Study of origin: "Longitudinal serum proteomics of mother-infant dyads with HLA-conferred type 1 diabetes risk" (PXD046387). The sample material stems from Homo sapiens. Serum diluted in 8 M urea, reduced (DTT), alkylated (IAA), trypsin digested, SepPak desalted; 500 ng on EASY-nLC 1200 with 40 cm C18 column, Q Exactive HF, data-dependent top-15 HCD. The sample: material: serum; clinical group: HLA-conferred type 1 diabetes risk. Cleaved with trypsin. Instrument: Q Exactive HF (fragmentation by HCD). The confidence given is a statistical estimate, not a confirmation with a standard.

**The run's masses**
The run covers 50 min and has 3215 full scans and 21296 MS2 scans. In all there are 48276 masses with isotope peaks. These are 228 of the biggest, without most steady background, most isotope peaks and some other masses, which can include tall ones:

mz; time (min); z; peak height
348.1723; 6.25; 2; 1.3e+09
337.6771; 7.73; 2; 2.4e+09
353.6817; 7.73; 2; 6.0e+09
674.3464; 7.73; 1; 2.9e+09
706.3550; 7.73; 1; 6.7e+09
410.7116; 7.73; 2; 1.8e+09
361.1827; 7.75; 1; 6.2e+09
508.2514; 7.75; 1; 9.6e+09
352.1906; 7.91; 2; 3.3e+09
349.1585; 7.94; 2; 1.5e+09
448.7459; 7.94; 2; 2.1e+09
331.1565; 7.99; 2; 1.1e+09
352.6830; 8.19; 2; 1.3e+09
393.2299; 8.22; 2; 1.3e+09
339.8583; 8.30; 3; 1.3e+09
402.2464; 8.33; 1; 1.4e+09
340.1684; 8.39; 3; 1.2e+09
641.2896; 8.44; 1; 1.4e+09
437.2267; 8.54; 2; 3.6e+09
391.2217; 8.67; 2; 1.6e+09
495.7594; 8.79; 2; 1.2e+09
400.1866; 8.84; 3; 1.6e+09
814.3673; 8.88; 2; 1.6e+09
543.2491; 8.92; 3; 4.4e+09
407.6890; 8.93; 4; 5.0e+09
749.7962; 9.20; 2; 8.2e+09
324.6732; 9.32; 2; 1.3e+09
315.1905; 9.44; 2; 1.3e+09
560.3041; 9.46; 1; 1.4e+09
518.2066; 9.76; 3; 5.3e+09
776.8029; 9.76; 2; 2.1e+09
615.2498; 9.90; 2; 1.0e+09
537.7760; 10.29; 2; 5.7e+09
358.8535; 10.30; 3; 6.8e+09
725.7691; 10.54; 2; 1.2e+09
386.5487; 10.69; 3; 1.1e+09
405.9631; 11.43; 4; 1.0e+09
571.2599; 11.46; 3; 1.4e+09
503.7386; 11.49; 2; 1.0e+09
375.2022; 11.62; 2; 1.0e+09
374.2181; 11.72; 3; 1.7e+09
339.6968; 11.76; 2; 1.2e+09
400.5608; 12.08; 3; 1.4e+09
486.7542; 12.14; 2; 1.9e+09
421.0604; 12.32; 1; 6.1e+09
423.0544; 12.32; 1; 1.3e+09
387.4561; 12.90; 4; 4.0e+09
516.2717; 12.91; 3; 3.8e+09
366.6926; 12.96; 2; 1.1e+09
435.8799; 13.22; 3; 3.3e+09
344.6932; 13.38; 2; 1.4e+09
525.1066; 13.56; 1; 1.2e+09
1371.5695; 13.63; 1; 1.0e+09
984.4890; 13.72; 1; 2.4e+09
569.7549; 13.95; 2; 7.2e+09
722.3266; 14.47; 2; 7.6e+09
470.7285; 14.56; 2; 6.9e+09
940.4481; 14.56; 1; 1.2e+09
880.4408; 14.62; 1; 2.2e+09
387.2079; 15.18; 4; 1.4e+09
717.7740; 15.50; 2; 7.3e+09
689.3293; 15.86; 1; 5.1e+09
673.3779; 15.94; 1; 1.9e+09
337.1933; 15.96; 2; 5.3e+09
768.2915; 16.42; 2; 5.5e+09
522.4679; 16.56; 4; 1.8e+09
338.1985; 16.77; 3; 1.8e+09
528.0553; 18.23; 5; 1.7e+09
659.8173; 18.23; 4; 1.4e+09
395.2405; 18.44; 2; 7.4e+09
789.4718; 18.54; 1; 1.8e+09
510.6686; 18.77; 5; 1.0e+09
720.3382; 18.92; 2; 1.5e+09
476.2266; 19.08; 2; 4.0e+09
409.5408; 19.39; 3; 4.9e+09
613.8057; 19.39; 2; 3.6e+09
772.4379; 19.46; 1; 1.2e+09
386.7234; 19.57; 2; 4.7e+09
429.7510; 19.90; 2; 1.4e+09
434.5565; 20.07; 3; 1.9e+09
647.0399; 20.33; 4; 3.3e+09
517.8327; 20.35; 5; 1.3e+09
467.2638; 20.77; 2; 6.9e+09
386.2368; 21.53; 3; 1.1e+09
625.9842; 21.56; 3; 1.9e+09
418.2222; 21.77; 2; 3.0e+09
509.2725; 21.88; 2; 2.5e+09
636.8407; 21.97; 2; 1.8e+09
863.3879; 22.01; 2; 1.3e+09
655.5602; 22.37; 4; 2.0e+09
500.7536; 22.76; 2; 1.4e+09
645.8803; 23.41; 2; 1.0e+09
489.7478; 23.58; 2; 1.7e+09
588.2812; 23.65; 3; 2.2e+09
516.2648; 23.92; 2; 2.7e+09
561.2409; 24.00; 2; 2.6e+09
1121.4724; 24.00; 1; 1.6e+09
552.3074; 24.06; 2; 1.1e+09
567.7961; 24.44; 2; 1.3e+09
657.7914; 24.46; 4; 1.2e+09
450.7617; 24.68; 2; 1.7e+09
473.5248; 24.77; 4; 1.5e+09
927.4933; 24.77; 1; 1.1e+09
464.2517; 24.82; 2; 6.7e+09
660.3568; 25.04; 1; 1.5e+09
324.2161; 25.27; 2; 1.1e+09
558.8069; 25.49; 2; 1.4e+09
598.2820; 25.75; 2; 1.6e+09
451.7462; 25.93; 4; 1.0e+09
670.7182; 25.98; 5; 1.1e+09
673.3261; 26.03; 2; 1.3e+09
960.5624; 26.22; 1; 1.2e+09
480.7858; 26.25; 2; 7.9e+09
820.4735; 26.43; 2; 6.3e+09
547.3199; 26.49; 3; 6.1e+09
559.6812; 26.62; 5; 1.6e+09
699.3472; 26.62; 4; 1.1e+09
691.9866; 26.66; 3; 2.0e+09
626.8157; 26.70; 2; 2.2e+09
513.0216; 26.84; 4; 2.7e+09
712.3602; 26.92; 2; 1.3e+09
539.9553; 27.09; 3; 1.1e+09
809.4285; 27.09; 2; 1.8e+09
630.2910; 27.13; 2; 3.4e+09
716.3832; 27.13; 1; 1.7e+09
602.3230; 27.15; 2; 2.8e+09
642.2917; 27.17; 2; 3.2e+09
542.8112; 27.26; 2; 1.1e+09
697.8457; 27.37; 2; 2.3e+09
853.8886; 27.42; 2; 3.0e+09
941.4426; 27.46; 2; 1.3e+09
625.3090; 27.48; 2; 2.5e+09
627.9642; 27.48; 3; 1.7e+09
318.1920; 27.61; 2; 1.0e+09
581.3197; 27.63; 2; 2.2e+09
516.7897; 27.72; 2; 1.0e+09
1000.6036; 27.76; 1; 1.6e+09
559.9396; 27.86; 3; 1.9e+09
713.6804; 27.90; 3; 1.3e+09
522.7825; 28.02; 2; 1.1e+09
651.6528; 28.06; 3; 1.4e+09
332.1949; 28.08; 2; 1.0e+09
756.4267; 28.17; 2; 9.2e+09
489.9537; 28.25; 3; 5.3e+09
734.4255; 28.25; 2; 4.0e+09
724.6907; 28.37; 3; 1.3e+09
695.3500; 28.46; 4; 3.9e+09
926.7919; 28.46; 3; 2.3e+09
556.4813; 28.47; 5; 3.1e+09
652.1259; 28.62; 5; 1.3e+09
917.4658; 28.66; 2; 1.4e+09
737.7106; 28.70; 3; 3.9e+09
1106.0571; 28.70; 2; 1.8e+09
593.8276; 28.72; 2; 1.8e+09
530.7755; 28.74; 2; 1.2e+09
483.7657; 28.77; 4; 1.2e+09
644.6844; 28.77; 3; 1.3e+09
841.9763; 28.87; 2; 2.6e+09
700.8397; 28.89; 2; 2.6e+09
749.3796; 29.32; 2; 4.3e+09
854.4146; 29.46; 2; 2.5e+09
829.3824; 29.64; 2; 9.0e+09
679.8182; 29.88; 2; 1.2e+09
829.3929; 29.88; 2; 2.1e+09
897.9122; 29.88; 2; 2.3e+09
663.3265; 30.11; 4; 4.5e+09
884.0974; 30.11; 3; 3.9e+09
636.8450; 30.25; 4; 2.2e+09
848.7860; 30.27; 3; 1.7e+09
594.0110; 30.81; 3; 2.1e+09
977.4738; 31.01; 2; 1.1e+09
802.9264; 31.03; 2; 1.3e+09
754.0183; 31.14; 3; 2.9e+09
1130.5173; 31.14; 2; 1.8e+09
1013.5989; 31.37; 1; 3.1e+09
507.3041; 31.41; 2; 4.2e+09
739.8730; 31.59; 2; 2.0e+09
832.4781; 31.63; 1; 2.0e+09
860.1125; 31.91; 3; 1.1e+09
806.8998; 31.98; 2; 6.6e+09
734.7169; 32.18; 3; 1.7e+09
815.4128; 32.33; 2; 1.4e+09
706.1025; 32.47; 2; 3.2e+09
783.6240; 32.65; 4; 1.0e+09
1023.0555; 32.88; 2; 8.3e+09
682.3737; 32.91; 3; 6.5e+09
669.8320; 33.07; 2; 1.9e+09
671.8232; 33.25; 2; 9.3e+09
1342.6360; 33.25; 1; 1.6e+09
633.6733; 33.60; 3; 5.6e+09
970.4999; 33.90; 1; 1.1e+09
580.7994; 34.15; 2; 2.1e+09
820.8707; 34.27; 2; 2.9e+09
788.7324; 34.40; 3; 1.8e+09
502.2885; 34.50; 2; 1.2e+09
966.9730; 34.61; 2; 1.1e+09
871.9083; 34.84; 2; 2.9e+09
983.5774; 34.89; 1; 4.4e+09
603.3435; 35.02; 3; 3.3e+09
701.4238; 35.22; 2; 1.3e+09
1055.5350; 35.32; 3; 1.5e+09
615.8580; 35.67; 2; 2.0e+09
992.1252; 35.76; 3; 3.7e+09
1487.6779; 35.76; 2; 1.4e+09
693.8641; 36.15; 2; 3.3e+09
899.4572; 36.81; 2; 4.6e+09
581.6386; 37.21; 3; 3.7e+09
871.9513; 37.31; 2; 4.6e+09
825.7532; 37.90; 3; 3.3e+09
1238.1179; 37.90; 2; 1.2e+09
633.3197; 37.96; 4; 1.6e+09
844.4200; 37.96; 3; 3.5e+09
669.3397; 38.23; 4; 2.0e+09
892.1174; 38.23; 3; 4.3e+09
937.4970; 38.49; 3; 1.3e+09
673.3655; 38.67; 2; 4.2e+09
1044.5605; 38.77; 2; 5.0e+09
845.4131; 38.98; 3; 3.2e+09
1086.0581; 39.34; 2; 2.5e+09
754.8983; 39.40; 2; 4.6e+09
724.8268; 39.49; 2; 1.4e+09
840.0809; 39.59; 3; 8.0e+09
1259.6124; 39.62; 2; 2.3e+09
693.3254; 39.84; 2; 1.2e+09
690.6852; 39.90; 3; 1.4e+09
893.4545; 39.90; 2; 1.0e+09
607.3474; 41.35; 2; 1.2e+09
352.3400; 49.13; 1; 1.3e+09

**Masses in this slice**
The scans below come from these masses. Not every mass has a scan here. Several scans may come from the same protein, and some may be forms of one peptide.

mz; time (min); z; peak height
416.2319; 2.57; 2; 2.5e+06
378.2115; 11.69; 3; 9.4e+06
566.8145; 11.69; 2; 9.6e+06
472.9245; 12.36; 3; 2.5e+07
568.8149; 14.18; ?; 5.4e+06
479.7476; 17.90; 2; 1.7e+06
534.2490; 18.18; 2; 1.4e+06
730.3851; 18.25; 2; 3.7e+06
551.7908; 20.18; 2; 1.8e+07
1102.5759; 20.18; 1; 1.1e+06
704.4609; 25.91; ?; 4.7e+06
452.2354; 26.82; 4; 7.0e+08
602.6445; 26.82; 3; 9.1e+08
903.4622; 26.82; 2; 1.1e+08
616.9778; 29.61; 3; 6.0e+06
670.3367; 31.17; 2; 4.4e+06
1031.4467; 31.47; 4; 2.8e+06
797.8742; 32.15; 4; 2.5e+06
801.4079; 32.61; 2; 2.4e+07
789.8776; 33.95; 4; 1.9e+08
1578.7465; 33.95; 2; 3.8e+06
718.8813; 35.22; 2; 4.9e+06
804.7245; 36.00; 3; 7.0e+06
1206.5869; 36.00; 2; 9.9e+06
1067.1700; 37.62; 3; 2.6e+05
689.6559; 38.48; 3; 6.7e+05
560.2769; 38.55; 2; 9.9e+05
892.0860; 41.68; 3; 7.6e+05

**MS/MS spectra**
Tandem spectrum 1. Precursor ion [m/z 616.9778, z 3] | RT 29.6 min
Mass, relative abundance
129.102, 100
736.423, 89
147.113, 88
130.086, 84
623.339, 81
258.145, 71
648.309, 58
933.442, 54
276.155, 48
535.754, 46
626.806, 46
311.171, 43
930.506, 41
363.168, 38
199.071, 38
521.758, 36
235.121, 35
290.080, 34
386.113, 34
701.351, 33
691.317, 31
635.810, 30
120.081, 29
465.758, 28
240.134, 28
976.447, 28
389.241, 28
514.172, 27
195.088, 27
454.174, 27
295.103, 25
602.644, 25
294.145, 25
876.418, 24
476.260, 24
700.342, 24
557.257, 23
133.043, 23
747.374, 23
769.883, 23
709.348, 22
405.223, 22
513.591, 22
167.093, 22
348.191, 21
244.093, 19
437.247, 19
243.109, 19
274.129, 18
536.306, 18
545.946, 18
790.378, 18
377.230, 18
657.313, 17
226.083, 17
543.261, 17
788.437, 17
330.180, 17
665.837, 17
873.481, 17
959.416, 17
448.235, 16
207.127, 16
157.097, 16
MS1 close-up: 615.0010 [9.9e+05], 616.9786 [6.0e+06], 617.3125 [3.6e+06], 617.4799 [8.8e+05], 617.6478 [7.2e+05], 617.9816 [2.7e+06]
Fragment annotation:
y1 +K: 147.113
y2 +E: 276.155
y3 +L: 389.241
y4 +F: 536.306
y5 +S: 623.339
y6 +L: 736.423
y7 +H: 873.481
y7++: 437.247
y8 +G: 930.506
y8++: 465.758
y12++: 665.837
y13++ +A: 701.351
y14++ +H: 769.883
y14+++: 513.591
y15+++ +P: 545.946
b1 +[+43.0058]-L: 157.097
b3 +GP: 311.171
b4 +H: 448.235
b7 +AGD: 691.317
b8 +V: 790.378
b10 +EG: 976.447
b11++ +H: 557.257
b13++ +LS: 657.313
y1-NH3: 130.086
y2-H2O: 258.145
y9-NH3++: 521.758
b13-H2O++: 648.309
a1: 129.102
internal GH-CO: 167.093
internal GH: 195.088
internal PH: 235.121
internal AGD: 244.093
internal LSF-H2O: 330.180
internal LSF: 348.191
Imm-F: 120.081
Candidate peptides:
1) [+43.0058]-LGPHAGDVEGHLSFLEK [probable]
From: Apolipoprotein A-IV (APOA4, P06727)

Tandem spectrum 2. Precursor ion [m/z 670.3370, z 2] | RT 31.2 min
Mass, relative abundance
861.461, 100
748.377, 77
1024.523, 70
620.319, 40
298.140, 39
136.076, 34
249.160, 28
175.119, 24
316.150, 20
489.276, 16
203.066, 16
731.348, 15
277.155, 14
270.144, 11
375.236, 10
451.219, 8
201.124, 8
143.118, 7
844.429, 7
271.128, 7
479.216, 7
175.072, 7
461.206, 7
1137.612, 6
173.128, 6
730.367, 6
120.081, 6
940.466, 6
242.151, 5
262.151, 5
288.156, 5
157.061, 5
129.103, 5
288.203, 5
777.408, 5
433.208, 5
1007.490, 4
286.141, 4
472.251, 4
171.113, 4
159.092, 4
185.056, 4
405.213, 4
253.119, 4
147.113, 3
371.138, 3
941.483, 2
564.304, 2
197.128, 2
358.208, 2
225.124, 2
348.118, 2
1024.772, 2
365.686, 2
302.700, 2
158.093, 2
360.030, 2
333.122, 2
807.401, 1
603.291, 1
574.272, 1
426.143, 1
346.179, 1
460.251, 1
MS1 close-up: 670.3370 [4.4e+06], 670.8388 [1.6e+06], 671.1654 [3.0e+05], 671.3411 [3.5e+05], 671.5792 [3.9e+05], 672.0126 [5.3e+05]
Fragment annotation:
y1 +R: 175.119
y2 +L: 288.203
y3 +S: 375.236
y4 +N: 489.276
y5 +M: 620.319
y6 +Q: 748.377
y7 +L: 861.461
y8 +Y: 1024.523
y9 +L: 1137.612
b2 +N[+0.9840]S: 203.066
b3 +L: 316.150
b4 +Y: 479.216
y1-NH3: 158.093
y3-NH3: 358.208
y4-NH3: 472.251
y5-NH3: 603.291
y6-H2O: 730.367
y6-NH3: 731.348
y6-H2O++: 365.686
y7-NH3: 844.429
y8-NH3: 1007.490
b2-H2O: 185.056
b3-H2O: 298.140
b4-H2O: 461.206
a2: 175.072
a3: 288.156
a4: 451.219
internal SL-CO: 173.128
internal SL: 201.124
internal LQ: 242.151
internal LY-CO: 249.160
internal LY: 277.155
internal MNS: 333.122
internal YLQ: 405.213
Imm-Y: 136.076
Candidate peptides:
1) N[+0.9840]SLYLQMNSLR [secure]
From: Immunoglobulin heavy variable 3-48 (IGHV3-48, P01763) (or a close relative)

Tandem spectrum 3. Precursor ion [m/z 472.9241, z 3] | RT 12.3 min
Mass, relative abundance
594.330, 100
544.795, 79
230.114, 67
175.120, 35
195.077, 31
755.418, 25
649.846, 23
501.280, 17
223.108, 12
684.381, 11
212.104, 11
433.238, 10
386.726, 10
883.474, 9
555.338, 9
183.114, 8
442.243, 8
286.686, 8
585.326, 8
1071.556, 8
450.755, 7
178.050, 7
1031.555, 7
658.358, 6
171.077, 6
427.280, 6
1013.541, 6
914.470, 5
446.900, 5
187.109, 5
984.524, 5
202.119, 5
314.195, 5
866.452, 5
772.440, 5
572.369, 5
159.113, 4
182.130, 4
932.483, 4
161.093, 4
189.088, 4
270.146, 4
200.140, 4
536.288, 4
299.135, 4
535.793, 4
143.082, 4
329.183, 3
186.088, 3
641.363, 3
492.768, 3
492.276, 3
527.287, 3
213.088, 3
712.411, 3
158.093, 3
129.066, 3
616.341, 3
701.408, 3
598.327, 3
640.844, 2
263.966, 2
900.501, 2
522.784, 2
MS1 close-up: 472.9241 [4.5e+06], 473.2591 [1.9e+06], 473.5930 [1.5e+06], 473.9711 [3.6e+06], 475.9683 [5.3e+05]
Fragment annotation:
y1 +R: 175.120
y4 +QLR: 572.369
y4++: 286.686
y5 +E: 701.408
y6 +A: 772.440
y6++: 386.726
y7 +Q: 900.501
y7++: 450.755
y8++ +T: 501.280
y9++ +S: 544.795
y10++ +V: 594.330
y11++ +Q: 658.358
b2 +TQ: 230.114
b3 +V: 329.183
y1-NH3: 158.093
y2-NH3: 314.195
y3-NH3: 427.280
y4-NH3: 555.338
y5-NH3: 684.381
y6-NH3: 755.418
y7-NH3: 883.474
y7-NH3++: 442.243
y8-NH3: 984.524
y8-H2O++: 492.276
y8-NH3++: 492.768
y9-NH3: 1071.556
y9-H2O++: 535.793
y9-NH3++: 536.288
y10-H2O++: 585.326
y11-NH3++: 649.846
b2-H2O: 212.104
b2-NH3: 213.088
a2: 202.119
internal VS-CO: 159.113
internal ST-CO: 161.093
internal ST-H2O: 171.077
internal VS: 187.109
internal ST: 189.088
Candidate peptides:
1) TQVSTQAEQLRR [secure]
From: Apolipoprotein A-IV (APOA4, P06727)

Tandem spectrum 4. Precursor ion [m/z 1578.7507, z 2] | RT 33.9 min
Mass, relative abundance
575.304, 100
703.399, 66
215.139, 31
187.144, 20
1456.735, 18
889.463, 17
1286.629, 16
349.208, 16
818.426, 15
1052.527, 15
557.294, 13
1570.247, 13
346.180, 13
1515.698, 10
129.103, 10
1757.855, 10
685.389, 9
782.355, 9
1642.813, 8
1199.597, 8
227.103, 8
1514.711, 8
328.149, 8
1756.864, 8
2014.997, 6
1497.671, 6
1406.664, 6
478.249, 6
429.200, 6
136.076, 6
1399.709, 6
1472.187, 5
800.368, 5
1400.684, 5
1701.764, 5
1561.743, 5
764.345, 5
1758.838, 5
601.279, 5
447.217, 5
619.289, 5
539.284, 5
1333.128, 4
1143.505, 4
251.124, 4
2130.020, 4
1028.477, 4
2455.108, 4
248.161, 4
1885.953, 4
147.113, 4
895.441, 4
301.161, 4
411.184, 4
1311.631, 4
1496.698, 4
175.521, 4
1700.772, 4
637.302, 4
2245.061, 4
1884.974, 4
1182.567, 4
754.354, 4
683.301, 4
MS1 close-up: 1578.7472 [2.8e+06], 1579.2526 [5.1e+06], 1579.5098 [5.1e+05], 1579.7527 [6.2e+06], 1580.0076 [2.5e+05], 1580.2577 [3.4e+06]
Fragment annotation:
y1 +K: 147.113
y2 +T: 248.161
y3 +T: 349.208
y4 +E: 478.249
y5 +P: 575.304
y6 +K: 703.399
y7 +D: 818.426
y8 +A: 889.463
y9 +Y: 1052.527
y10 +F: 1199.597
y11 +S: 1286.629
y12 +L: 1399.709
y13 +G: 1456.735
y14 +W: 1642.813
y15 +N: 1756.864
b2 +TL: 215.139
b3 +M: 346.180
b6 +FGS: 637.302
b7 +Y: 800.368
b9 +LD: 1028.477
b10 +D: 1143.505
b14: 1700.772
y1-H2O: 129.103
y5-H2O: 557.294
y6-H2O: 685.389
y10-NH3: 1182.567
b6-H2O: 619.289
b7-H2O: 782.355
b8-H2O: 895.441
b13-NH3: 1497.671
a2: 187.144
prec-NH3++: 1570.247
internal PE: 227.103
internal PET: 328.149
internal PETT: 429.200
Imm-Y: 136.076
b14 13C: 1701.764
y15 13C: 1757.855
Candidate peptides:
1) TLMFGSYLDDEKNWGLSFYADKPETTK [secure]
From: Alpha-1-acid glycoprotein 2 (ORM2, P19652)

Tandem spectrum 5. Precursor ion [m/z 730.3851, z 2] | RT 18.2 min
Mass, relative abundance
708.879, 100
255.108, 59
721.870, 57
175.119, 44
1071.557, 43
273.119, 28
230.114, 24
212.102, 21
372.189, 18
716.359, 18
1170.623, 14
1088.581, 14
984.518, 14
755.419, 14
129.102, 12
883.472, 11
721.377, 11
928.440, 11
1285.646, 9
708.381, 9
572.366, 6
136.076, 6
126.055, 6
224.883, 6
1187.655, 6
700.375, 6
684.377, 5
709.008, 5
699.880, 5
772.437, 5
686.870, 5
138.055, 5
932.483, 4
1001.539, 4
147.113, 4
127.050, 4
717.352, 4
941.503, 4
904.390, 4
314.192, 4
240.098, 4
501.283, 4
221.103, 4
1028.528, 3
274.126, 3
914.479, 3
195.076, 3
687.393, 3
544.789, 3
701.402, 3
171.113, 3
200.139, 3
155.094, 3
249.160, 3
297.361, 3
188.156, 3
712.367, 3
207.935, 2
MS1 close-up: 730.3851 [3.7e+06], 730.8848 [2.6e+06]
Compared with scan 3, the neutral mass is about 43.01 Da heavier. Shared peaks include scan 3's y1, y4, y5, y6, y8++ and y9++. Shifted by that mass: that scan's b2 to 273.119, b3 to 372.189.
Fragment annotation:
y1 +R: 175.119
y4 +QLR: 572.366
y5 +E: 701.402
y6 +A: 772.437
y8 +TQ: 1001.539
y8++: 501.283
y9 +S: 1088.581
y9++: 544.789
y10 +V: 1187.655
b2 +[+43.0058]-TQ: 273.119
b3 +V: 372.189
b11: 1285.646
y2-NH3: 314.192
y5-NH3: 684.377
y6-NH3: 755.419
y7-NH3: 883.472
y8-NH3: 984.518
y9-NH3: 1071.557
y10-NH3: 1170.623
b2-H2O: 255.108
prec-H2O++: 721.377
prec-NH3++: 721.870
internal TQ-H2O: 212.102
internal TQ: 230.114
Candidate peptides:
1) [+43.0058]-TQVSTQAEQLRR [probable]
From: Apolipoprotein A-IV (APOA4, P06727)

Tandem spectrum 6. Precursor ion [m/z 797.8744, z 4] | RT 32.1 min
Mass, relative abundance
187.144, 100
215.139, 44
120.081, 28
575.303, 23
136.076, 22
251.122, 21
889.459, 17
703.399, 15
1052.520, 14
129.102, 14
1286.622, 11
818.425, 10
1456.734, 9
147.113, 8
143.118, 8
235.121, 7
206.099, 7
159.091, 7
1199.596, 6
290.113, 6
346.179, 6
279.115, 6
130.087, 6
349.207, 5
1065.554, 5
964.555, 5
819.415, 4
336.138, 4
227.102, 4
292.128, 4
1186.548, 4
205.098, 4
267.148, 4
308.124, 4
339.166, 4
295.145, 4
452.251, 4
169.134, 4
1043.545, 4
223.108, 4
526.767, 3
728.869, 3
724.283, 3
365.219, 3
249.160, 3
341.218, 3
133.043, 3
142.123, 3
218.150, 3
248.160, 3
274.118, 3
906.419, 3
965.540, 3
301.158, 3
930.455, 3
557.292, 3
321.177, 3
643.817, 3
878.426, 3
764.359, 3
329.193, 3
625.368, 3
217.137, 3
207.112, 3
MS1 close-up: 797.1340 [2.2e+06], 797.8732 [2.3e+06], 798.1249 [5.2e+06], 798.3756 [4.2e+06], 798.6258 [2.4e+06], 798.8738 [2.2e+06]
Compared with scan 4, the neutral mass is about 31.98 Da heavier. The peaks in common include scan 4's y5, y6, y7, y8, y9, y10, y11 and y13.
Fragment annotation:
y1 +K: 147.113
y2 +T: 248.160
y3 +T: 349.207
y5 +PE: 575.303
y6 +K: 703.399
y7 +D: 818.425
y8 +A: 889.459
y9 +Y: 1052.520
y9++: 526.767
y10 +F: 1199.596
y11 +S: 1286.622
y11++: 643.817
y13 +GL: 1456.734
y13++: 728.869
b2 +TL: 215.139
b3 +M: 346.179
y1-H2O: 129.102
y1-NH3: 130.087
y5-H2O: 557.292
y20-NH3++: 1186.548
a2: 187.144
internal FG: 205.098
internal PE: 227.102
internal MF-CO: 251.122
internal FGS-H2O: 274.118
internal MF: 279.115
internal GSY-H2O: 290.113
internal FGS: 292.128
internal GSY: 308.124
internal MFG: 336.138
Imm-F: 120.081
Imm-Y: 136.076
Imm-W: 159.091
Candidate peptides:
1) TLMFGSYLDDEKNW[+31.9898]GLSFYADKPETTK [favoured]
From: Alpha-1-acid glycoprotein 2 (ORM2, P19652), if the peptide is right

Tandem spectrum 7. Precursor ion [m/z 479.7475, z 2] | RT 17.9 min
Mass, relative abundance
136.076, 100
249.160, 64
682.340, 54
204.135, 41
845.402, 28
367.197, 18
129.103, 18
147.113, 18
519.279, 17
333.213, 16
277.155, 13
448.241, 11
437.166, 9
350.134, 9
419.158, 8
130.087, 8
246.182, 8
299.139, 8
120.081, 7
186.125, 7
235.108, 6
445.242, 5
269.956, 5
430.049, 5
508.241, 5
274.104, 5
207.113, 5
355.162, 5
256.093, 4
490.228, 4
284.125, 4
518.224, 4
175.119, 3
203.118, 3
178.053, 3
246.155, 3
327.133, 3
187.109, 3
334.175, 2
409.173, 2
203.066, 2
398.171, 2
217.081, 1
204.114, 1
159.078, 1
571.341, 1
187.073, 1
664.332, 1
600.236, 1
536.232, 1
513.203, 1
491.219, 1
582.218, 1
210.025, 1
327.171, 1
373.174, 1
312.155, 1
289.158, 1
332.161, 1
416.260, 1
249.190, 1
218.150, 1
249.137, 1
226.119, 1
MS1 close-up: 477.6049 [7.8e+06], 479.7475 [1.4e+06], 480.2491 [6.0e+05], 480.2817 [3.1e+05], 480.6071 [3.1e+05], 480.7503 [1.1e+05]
Fragment annotation:
y1 +K: 147.113
y2 +V: 246.182
y3 +S: 333.213
y4 +D: 448.241
y5 +A: 519.279
y6 +Y: 682.340
y7 +Y: 845.402
b2 +IY: 277.155
y1-H2O: 129.103
y1-NH3: 130.087
y6-H2O: 664.332
a2: 249.160
internal AD-CO: 159.078
internal AD: 187.073
internal SV: 187.109
internal DS: 203.066
internal YA-CO: 207.113
internal YA: 235.108
internal ADS-H2O: 256.093
internal ADS: 274.104
internal YY-CO: 299.139
internal YY: 327.133
internal YAD: 350.134
internal ADSV: 373.174
internal YYA: 398.171
internal YADS: 437.166
Imm-Y: 136.076
Candidate peptides:
1) IYYADSVK [secure]
From: Immunoglobulin heavy variable 3-48 (IGHV3-48, P01763) (or a close relative)

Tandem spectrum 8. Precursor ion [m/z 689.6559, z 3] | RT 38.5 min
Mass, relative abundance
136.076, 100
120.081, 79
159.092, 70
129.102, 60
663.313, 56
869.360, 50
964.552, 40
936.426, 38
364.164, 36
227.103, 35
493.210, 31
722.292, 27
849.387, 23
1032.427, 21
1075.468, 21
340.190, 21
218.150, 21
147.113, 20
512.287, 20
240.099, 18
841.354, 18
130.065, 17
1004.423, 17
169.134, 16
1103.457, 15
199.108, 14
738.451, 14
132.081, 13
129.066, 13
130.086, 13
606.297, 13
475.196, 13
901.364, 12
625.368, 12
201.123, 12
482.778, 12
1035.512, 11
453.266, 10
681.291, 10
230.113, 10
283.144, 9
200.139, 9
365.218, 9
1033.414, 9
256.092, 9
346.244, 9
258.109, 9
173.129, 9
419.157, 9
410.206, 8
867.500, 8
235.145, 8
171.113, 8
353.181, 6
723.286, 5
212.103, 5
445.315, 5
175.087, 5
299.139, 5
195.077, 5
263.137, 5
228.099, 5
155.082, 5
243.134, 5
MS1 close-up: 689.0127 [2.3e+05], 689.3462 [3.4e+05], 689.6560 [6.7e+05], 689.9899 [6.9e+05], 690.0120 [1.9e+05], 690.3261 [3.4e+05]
Fragment annotation:
y1 +K: 147.113
y3 +C[+57.0215]G: 364.164
y4 +E: 493.210
y5 +L: 606.297
y6 +G: 663.313
y7 +W: 849.387
y8 +S: 936.426
y9 +V: 1035.512
y1-H2O: 129.102
y1-NH3: 130.086
y4-H2O: 475.196
b3-H2O: 256.092
b4-H2O: 419.157
b6-H2O: 681.291
b8-H2O: 901.364
Imm-Y: 136.076
Imm-W: 159.092
Candidate peptides:
1) DGTYYVYGIVSWGLEC[+57.0215]GK [probable]
From: Factor VII-activating protease (HABP2, Q14520)

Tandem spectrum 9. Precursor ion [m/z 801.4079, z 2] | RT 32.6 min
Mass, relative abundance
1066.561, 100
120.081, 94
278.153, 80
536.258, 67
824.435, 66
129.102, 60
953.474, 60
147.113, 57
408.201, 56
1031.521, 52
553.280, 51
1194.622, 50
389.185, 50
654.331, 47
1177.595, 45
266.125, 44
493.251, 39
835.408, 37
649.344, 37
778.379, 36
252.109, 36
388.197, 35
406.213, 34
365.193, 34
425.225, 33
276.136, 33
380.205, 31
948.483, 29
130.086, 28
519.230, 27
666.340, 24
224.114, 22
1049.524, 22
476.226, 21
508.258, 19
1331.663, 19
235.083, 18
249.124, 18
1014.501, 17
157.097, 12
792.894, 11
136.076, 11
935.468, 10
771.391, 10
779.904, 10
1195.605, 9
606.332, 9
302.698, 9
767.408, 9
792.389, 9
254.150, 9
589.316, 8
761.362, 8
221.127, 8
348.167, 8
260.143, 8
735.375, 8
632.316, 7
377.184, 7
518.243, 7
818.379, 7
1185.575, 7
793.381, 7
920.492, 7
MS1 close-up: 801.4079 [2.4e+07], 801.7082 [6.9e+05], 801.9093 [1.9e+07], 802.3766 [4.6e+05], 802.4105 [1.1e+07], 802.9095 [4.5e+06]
Fragment annotation:
y1 +K: 147.113
y2 +M: 278.153
y3 +Q: 406.213
y4 +F: 553.280
y5 +T: 654.331
y6 +L: 767.408
y7 +G: 824.435
y8 +E: 953.474
y9 +L: 1066.561
y10 +Q: 1194.622
y11 +H: 1331.663
y11++: 666.340
b1 +[+43.0058]-L: 157.097
b3 +NH: 408.201
b4 +Q: 536.258
b5 +L: 649.344
b6 +E: 778.379
b7 +G: 835.408
b8 +L: 948.483
b9 +T: 1049.524
y1-NH3: 130.086
y2-H2O: 260.143
y3-NH3: 389.185
y8-H2O: 935.468
y10-NH3: 1177.595
b4-H2O: 518.243
b4-NH3: 519.230
b5-NH3: 632.316
b6-NH3: 761.362
b7-NH3: 818.379
b9-H2O: 1031.521
a1: 129.102
a3: 380.205
a8: 920.492
prec-NH3++: 792.894
internal TF-CO: 221.127
internal NH-CO: 224.114
internal TF: 249.124
internal NH: 252.109
internal HQ: 266.125
internal FQ: 276.136
internal TFQ: 377.184
internal NHQL: 493.251
Imm-F: 120.081
Candidate peptides:
1) [+43.0058]-LNHQLEGLTFQMK [probable]
From: Apolipoprotein A-IV (APOA4, P06727)

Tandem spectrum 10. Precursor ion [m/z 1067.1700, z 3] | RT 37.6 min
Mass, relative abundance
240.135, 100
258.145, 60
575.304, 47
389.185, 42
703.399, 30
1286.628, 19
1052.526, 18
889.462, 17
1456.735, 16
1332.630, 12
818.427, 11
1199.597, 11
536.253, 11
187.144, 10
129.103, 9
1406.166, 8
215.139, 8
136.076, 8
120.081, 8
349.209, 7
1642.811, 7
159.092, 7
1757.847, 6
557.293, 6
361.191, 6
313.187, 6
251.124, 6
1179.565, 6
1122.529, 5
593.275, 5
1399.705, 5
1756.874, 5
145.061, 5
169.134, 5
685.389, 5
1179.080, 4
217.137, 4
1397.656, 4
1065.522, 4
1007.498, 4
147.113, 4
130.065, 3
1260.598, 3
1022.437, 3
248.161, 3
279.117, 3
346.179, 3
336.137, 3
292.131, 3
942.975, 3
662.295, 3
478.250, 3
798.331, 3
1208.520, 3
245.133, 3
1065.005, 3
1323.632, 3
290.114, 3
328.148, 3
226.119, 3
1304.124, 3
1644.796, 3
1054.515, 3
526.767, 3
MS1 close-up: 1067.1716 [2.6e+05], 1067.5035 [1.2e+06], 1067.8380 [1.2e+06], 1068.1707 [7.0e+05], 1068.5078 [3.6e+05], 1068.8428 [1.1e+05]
Relative to scan 4, the neutral mass is about 43.00 Da heavier. The peaks in common include scan 4's y7, y8, y9, y10, y11, y12, y13 and y14. Shifted by that mass: scan 4's b2 to 258.145, b3 to 389.185.
Fragment annotation:
y1 +K: 147.113
y2 +T: 248.161
y3 +T: 349.209
y4 +E: 478.250
y5 +P: 575.304
y6 +K: 703.399
y7 +D: 818.427
y8 +A: 889.462
y9 +Y: 1052.526
y9++: 526.767
y10 +F: 1199.597
y11 +S: 1286.628
y12 +L: 1399.705
y13 +G: 1456.735
y14 +W: 1642.811
y16++ +KN: 942.975
y17++ +E: 1007.498
y18++ +D: 1065.005
y19++ +D: 1122.529
y20++ +L: 1179.080
y21++ +Y: 1260.598
y22++ +S: 1304.124
y23++ +G: 1332.630
y24++ +F: 1406.166
b1 +[+43.0058]-T: 145.061
b2 +L: 258.145
b3 +M: 389.185
b4 +F: 536.253
b5 +G: 593.275
y1-H2O: 129.103
y5-H2O: 557.293
y6-H2O: 685.389
y23-H2O++: 1323.632
y24-NH3++: 1397.656
b2-H2O: 240.135
b6-H2O: 662.295
a3: 361.191
internal LM-CO: 217.137
internal LM: 245.133
internal MF: 279.117
internal FGS: 292.131
internal PET: 328.148
internal MFG: 336.137
Imm-F: 120.081
Imm-Y: 136.076
Imm-W: 159.092
Candidate peptides:
1) [+43.0058]-TLMFGSYLDDEKNWGLSFYADKPETTK [probable]
From: Alpha-1-acid glycoprotein 2 (ORM2, P19652)

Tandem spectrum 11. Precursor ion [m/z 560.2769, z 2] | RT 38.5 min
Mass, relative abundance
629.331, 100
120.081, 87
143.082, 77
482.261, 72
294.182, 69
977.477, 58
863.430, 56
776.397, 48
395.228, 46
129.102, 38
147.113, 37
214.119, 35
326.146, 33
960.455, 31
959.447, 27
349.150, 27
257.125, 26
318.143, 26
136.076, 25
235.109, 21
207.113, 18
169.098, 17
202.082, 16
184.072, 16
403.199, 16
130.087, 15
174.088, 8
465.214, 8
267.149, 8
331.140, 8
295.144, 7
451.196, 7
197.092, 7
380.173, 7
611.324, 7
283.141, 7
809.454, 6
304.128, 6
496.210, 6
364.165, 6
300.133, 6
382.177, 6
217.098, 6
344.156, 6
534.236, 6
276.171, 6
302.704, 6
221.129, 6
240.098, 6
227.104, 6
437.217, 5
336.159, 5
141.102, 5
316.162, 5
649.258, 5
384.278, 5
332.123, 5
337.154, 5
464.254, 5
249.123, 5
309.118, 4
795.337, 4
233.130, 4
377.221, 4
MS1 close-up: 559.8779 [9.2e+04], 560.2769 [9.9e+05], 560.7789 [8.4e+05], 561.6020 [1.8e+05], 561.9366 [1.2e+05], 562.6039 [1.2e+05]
Fragment annotation:
y1 +K: 147.113
y2 +F: 294.182
y3 +T: 395.228
y4 +S: 482.261
y5 +F: 629.331
y6 +F: 776.397
y7 +S: 863.430
y8 +N: 977.477
b1 +[+43.0058]-V: 143.082
b2 +N: 257.125
b3 +S: 344.156
y1-H2O: 129.102
y1-NH3: 130.087
y2-H2O: 276.171
y3-H2O: 377.221
y4-H2O: 464.254
y5-H2O: 611.324
y8-NH3: 960.455
b2-NH3: 240.098
b3-H2O: 326.146
a3: 316.162
internal NS-CO: 174.088
internal NS-H2O: 184.072
internal NS: 202.082
internal SF-CO: 207.113
internal SF-H2O: 217.098
internal TF-CO: 221.129
internal SF: 235.109
internal TF: 249.123
internal FF-CO: 267.149
internal FF: 295.144
internal NSF-H2O: 331.140
internal NSF: 349.150
internal SFF-H2O: 364.165
internal SFF: 382.177
Imm-F: 120.081
Candidate peptides:
1) [+43.0058]-VNSFFSTFK [probable]
From: Apolipoprotein A-IV (APOA4, P06727)

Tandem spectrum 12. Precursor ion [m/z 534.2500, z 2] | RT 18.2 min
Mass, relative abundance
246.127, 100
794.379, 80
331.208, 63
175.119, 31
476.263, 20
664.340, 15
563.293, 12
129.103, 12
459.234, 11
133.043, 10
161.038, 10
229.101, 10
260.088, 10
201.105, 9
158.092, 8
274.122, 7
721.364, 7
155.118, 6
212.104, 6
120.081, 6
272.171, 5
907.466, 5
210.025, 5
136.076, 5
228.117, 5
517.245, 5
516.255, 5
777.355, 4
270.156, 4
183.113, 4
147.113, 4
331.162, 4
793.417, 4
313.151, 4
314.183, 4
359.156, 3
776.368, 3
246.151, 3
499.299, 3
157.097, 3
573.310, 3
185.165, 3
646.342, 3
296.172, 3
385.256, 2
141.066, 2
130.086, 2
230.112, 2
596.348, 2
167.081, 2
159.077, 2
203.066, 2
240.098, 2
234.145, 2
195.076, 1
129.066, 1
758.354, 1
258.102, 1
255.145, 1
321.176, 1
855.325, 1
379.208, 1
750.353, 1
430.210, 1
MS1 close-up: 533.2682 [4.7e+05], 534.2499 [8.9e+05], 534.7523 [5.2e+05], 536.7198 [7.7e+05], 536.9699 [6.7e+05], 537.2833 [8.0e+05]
Fragment annotation: no ion series assigned
Candidate peptides: no reliable match

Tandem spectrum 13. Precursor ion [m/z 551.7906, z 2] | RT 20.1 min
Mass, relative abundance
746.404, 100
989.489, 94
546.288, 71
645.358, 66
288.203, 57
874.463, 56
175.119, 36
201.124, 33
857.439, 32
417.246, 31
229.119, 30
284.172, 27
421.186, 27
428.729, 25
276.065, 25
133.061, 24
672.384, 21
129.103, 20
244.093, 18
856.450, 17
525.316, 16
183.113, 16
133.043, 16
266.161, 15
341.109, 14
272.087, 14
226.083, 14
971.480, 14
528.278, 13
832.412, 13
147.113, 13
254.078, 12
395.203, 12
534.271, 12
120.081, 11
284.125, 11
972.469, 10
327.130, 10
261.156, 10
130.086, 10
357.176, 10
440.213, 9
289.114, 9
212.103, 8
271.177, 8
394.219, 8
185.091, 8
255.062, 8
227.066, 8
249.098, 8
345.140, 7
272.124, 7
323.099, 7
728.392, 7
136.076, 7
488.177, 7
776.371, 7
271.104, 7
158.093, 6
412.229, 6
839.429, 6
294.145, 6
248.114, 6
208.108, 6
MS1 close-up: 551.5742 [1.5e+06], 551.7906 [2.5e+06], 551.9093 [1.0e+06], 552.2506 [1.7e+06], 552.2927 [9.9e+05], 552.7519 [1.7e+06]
Fragment annotation:
y1 +R: 175.119
y2 +L: 288.203
y3 +E: 417.246
y4 +E: 546.288
y5 +V: 645.358
y6 +T: 746.404
y7 +Q: 874.463
y8 +D: 989.489
b2 +ID: 229.119
b3 +Q: 357.176
y1-NH3: 158.093
y2-NH3: 271.177
y4-H2O: 528.278
y6-H2O: 728.392
y7-H2O: 856.450
y7-NH3: 857.439
y7-H2O++: 428.729
y8-H2O: 971.480
y8-NH3: 972.469
b4-H2O: 440.213
a2: 201.124
internal DQ: 244.093
internal DQT-H2O: 327.130
internal DQT: 345.140
Candidate peptides:
1) IDQTVEELR [secure]
From: Apolipoprotein A-IV (APOA4, P06727)

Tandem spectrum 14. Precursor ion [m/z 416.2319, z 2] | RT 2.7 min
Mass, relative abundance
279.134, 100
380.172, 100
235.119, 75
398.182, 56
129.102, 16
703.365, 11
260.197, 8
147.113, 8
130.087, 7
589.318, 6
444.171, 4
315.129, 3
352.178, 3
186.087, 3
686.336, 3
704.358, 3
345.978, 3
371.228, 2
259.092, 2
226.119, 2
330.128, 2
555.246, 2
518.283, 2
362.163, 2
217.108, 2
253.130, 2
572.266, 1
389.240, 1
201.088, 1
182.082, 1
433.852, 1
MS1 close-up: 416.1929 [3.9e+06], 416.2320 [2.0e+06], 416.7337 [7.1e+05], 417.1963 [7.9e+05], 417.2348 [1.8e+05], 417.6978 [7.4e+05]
Fragment annotation:
y1 +K: 147.113
y2 +L: 260.197
y3 +E: 389.240
y4 +E: 518.283
y5 +A: 589.318
y6 +N: 703.365
b5: 572.266
y1-H2O: 129.102
y1-NH3: 130.087
y3-H2O: 371.228
y6-NH3: 686.336
b2-NH3: 226.119
b5-NH3: 555.246
Candidate peptides:
1) KNAEELK [probable]
From: Apolipoprotein A-IV (APOA4, P06727)

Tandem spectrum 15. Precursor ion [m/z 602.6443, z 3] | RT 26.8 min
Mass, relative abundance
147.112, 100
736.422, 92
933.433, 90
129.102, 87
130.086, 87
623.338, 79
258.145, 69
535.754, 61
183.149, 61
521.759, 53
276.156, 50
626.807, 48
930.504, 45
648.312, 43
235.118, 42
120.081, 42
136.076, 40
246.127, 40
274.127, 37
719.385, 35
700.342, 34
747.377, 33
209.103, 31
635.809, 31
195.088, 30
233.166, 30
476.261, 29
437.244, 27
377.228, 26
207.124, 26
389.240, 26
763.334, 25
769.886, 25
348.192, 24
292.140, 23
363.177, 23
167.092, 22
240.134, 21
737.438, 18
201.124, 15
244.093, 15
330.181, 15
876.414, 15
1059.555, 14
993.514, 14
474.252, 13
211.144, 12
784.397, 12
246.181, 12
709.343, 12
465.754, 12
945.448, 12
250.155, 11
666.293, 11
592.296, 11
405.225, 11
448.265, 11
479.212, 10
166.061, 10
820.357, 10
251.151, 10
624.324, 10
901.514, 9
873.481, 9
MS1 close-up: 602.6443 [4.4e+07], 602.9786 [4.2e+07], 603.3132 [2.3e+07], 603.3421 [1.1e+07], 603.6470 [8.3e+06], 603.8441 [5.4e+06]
Against scan 1, this peptide measures about 43.00 Da lighter. The peaks in common include that scan's y3, y5, y6, y7, y7++, y8, y8++ and y14++. Shifted by that mass, divided by the ion's charge: scan 1's b4 to 405.225, b7 to 648.312, b8 to 747.377, b10 to 933.433, b11++ to 535.754.
Fragment annotation:
y1 +K: 147.112
y2 +E: 276.156
y3 +L: 389.240
y5 +SF: 623.338
y6 +L: 736.422
y7 +H: 873.481
y7++: 437.244
y8 +G: 930.504
y8++: 465.754
y9 +E: 1059.555
y14++: 769.886
b4: 405.225
b5 +A: 476.261
b7 +GD: 648.312
b8 +V: 747.377
b9 +E: 876.414
b10 +G: 933.433
b11++ +H: 535.754
b12++ +L: 592.296
b13++ +S: 635.809
b14++ +F: 709.343
y1-H2O: 129.102
y1-NH3: 130.086
y2-H2O: 258.145
y9-NH3++: 521.759
b3-H2O: 250.155
b13-H2O++: 626.807
b14-H2O++: 700.342
a4: 377.228
a5: 448.265
a8: 719.385
internal GH-CO: 167.092
internal GH: 195.088
internal LS: 201.124
internal PH-CO: 207.124
internal HA: 209.103
internal PH: 235.118
internal AGD: 244.093
internal HL: 251.151
internal GPH: 292.140
internal LSF-H2O: 330.181
internal LSF: 348.192
internal GPHA: 363.177
Imm-F: 120.081
Candidate peptides:
1) LGPHAGDVEGHLSFLEK [secure]
From: Apolipoprotein A-IV (APOA4, P06727)

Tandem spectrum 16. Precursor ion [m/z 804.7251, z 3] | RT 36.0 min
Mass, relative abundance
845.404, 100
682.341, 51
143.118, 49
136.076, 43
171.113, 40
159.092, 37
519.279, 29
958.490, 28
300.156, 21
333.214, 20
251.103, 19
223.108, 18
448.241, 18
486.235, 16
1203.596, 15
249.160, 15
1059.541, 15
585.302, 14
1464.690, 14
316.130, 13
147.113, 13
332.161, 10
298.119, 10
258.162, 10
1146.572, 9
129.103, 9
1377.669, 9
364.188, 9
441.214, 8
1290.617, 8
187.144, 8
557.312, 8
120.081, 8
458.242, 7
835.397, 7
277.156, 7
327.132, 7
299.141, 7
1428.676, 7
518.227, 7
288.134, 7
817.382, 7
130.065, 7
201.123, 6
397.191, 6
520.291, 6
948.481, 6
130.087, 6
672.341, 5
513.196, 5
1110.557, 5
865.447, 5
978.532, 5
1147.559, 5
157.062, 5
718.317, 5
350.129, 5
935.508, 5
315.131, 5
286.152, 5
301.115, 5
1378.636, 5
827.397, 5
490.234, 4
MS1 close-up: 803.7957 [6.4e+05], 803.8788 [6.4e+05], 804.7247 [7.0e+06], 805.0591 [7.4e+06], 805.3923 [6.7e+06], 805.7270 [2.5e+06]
Compared with scan 7, this peptide measures about 1453.67 Da heavier. Shared peaks include scan 7's y1, y3, y4, y5, y6 and y7.
Fragment annotation:
y1 +K: 147.113
y3 +SV: 333.214
y4 +D: 448.241
y5 +A: 519.279
y6 +Y: 682.341
y7 +Y: 845.404
y8 +I: 958.490
y9 +T: 1059.541
y10 +S: 1146.572
y11 +G: 1203.596
y12 +S: 1290.617
y13 +S: 1377.669
y14 +S: 1464.690
b2 +GL: 171.113
b3 +E: 300.156
b4 +W: 486.235
b5 +V: 585.302
b6 +S: 672.341
b7 +Y: 835.397
b8 +I: 948.481
y1-H2O: 129.103
y1-NH3: 130.087
y7-H2O: 827.397
b7-H2O: 817.382
a2: 143.118
a4: 458.242
a5: 557.312
internal IS: 201.123
internal SY-CO: 223.108
internal YI-CO: 249.160
internal SY: 251.103
internal YI: 277.156
internal EW-CO: 288.134
internal EW-H2O: 298.119
internal YY-CO: 299.141
internal EW: 316.130
internal YY: 327.132
internal SYI: 364.188
internal YYAD: 513.196
Imm-Y: 136.076
Imm-W: 159.092
Candidate peptides:
1) GLEWVSYISSSGSTIYYADSVK [secure]
From: Immunoglobulin heavy variable 3-48 (IGHV3-48, P01763)

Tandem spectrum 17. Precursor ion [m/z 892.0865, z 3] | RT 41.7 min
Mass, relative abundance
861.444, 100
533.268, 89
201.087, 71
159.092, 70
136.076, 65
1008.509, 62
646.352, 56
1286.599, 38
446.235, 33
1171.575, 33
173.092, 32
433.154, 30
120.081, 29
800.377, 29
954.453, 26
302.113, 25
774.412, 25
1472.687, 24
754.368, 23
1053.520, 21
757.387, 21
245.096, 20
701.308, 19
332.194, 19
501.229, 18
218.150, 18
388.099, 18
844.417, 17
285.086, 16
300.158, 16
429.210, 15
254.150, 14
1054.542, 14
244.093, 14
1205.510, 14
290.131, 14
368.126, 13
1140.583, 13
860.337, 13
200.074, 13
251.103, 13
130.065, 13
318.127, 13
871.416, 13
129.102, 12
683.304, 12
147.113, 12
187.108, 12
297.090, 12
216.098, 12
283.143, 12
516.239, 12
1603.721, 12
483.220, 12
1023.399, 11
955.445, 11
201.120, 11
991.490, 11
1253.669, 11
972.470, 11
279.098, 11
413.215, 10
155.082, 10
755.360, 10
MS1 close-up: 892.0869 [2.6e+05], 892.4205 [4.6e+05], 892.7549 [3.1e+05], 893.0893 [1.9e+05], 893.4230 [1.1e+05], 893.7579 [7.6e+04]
Fragment annotation:
y1 +K: 147.113
y2 +A: 218.150
y3 +N: 332.194
y4 +N: 446.235
y5 +S: 533.268
y6 +L: 646.352
y7 +Q: 774.412
y8 +S: 861.444
y9 +F: 1008.509
y10 +Y: 1171.575
y11 +D: 1286.599
y12 +W: 1472.687
y13 +M: 1603.721
b2 +AE: 201.087
b3 +V: 300.158
b7: 701.308
b8 +V: 800.377
b9 +A: 871.416
b10 +T: 972.470
y1-H2O: 129.102
y2-NH3: 201.120
y4-NH3: 429.210
y5-NH3: 516.239
y7-NH3: 757.387
y8-NH3: 844.417
y9-NH3: 991.490
b7-H2O: 683.304
b10-H2O: 954.453
b10-NH3: 955.445
b11-H2O: 1053.520
a2: 173.092
internal VS: 187.108
internal SQ: 216.098
internal DQ: 244.093
internal DY-CO: 251.103
internal DY: 279.098
internal MW-CO: 290.131
internal WD: 302.113
internal MW: 318.127
internal MWD: 433.154
Imm-F: 120.081
Imm-Y: 136.076
Imm-W: 159.092
Candidate peptides:
1) AEVSADQVATVMWDYFSQLSNNAK [secure]
From: Apolipoprotein A-IV (APOA4, P06727)
Further peaks fit a co-eluting peptide: RMPC[+57.0215]AEDYLSVVLNQLC[+57.0215]VLHEK (3+), giving y3 413.215, b7 860.337, b8 1023.399, y9 1140.583, y10 1253.669

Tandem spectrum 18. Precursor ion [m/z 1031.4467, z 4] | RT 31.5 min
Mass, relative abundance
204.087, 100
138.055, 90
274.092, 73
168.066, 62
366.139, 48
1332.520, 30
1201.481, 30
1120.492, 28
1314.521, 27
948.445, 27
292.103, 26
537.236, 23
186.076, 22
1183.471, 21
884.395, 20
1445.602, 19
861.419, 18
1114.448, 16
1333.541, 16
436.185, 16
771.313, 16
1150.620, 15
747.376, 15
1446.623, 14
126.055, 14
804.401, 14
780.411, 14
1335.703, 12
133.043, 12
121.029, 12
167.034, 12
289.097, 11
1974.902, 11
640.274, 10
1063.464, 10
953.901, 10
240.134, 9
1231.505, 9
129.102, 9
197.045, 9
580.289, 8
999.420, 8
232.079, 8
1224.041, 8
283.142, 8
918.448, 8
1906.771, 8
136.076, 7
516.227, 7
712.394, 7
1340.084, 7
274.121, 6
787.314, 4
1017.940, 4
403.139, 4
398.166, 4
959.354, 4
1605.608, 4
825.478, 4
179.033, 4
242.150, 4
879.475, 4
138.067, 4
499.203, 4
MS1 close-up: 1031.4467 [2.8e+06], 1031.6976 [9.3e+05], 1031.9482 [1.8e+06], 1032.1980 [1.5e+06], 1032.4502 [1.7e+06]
Fragment annotation:
y3 +C[+57.0215]EK: 436.185
y4 +T: 537.236
y6 +PL: 747.376
y7 +G: 804.401
y8 +G: 861.419
y9 +S: 948.445
y10 +D: 1063.464
y11 +G: 1120.492
y18: 1906.771
y18++: 953.901
y19++ +K: 1017.940
y23++: 1224.041
b5: 640.274
b6 +M: 771.313
b7 +I: 884.395
b8 +D: 999.420
b9 +D: 1114.448
b10 +S: 1201.481
b11 +M: 1332.520
b12 +I: 1445.602
b13 +C[+57.0215]: 1605.608
y1-H2O: 129.102
y12-NH3: 1231.505
b10-H2O: 1183.471
b11-H2O: 1314.521
internal PGQ: 283.142
internal C[+57.0215]AG: 289.097
internal PGQD: 398.166
internal C[+57.0215]AGN: 403.139
Imm-C(cam): 133.043
Imm-Y: 136.076
Candidate peptides:
1) [-17.0265]-QLYDHMIDDSMIC[+57.0215]AGNLQKPGQDTC[+57.0215]QGDSGGPLTC[+57.0215]EK [secure]
From: Factor VII-activating protease (HABP2, Q14520)

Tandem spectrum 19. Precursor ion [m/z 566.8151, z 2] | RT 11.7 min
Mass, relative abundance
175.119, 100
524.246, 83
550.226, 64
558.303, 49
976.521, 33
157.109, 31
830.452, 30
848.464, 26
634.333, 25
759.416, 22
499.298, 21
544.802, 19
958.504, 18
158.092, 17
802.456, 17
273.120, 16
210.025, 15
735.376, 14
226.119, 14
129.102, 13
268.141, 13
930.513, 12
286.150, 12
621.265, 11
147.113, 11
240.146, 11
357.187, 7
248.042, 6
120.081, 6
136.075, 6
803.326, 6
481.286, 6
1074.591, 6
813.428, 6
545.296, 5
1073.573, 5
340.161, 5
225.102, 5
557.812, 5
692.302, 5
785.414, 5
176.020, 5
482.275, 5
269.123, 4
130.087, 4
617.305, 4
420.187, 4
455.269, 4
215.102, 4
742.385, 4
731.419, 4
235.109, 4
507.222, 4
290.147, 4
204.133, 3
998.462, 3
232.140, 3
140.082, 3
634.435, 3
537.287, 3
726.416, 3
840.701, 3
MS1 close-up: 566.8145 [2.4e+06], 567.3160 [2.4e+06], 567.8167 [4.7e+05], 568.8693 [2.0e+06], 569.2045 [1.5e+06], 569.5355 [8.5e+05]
Fragment annotation:
y1 +R: 175.119
y5: 634.333
y6 +T: 735.376
y7 +L: 848.464
y8 +Q: 976.521
b4: 499.298
b6 +PY: 759.416
b7 +A: 830.452
b8 +Q: 958.504
y1-H2O: 157.109
y1-NH3: 158.092
y2-NH3: 286.150
y3-NH3: 357.187
y5-NH3: 617.305
b2-NH3: 268.141
b4-H2O: 481.286
b4-NH3: 482.275
b6-NH3: 742.385
b7-NH3: 813.428
a6: 731.419
a7: 802.456
a8: 930.513
prec-H2O++: 557.812
prec-NH3++: 558.303
internal YA: 235.109
Imm-Y: 136.075
Candidate peptides:
1) RQLTPYAQR [secure]
From: Apolipoprotein A-IV (APOA4, P06727)

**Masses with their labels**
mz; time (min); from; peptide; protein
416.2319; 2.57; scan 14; KNAEELK; APOA4
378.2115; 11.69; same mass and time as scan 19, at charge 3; RQLTPYAQR; APOA4
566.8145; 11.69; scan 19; RQLTPYAQR; APOA4
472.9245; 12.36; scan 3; TQVSTQAEQLRR; APOA4
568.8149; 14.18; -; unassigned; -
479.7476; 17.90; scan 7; IYYADSVK; IGHV3-48 (or a close relative)
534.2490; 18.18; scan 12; unassigned; -
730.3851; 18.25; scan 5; [+43.0058]-TQVSTQAEQLRR; APOA4
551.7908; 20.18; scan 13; IDQTVEELR; APOA4
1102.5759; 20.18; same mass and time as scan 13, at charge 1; IDQTVEELR; APOA4
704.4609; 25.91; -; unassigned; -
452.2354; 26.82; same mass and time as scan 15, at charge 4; LGPHAGDVEGHLSFLEK; APOA4
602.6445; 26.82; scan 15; LGPHAGDVEGHLSFLEK; APOA4
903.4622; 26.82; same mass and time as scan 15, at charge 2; LGPHAGDVEGHLSFLEK; APOA4
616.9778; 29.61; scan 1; [+43.0058]-LGPHAGDVEGHLSFLEK; APOA4
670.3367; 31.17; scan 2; N[+0.9840]SLYLQMNSLR; IGHV3-48 (or a close relative)
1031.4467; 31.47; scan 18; [-17.0265]-QLYDHMIDDSMIC[+57.0215]AGNLQKPGQDTC[+57.0215]QGDSGGPLTC[+57.0215]EK; HABP2
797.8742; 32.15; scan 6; TLMFGSYLDDEKNW[+31.9898]GLSFYADKPETTK (uncertain); ORM2, if the peptide is right
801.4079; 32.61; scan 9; [+43.0058]-LNHQLEGLTFQMK; APOA4
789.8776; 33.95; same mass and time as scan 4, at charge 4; TLMFGSYLDDEKNWGLSFYADKPETTK; ORM2
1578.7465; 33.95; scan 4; TLMFGSYLDDEKNWGLSFYADKPETTK; ORM2
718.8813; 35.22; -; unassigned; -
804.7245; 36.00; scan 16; GLEWVSYISSSGSTIYYADSVK; IGHV3-48
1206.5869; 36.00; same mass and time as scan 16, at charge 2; GLEWVSYISSSGSTIYYADSVK; IGHV3-48
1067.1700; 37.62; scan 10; [+43.0058]-TLMFGSYLDDEKNWGLSFYADKPETTK; ORM2
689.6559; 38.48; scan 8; DGTYYVYGIVSWGLEC[+57.0215]GK; HABP2
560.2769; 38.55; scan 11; [+43.0058]-VNSFFSTFK; APOA4
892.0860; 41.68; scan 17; AEVSADQVATVMWDYFSQLSNNAK; APOA4

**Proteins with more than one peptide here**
- Scans 1, 3, 5, 9, 11, 13, 14, 15, 17 and 19: 8 peptides of Apolipoprotein A-IV (APOA4, P06727). These scans cover residues 20-43, 144-163, 212-220, 234-253, 329-345 and 351-359 of its 396 residues.
- Scans 2, 7 and 16: 3 peptides of Immunoglobulin heavy variable 3-48 (IGHV3-48, P01763). These scans cover residues 63-84 and 96-106 of its 117 residues. 2 of the peptides could also come from a close relative.
- Scans 8 and 18: 2 peptides of Factor VII-activating protease (HABP2, Q14520). These scans cover residues 481-535 of its 560 residues.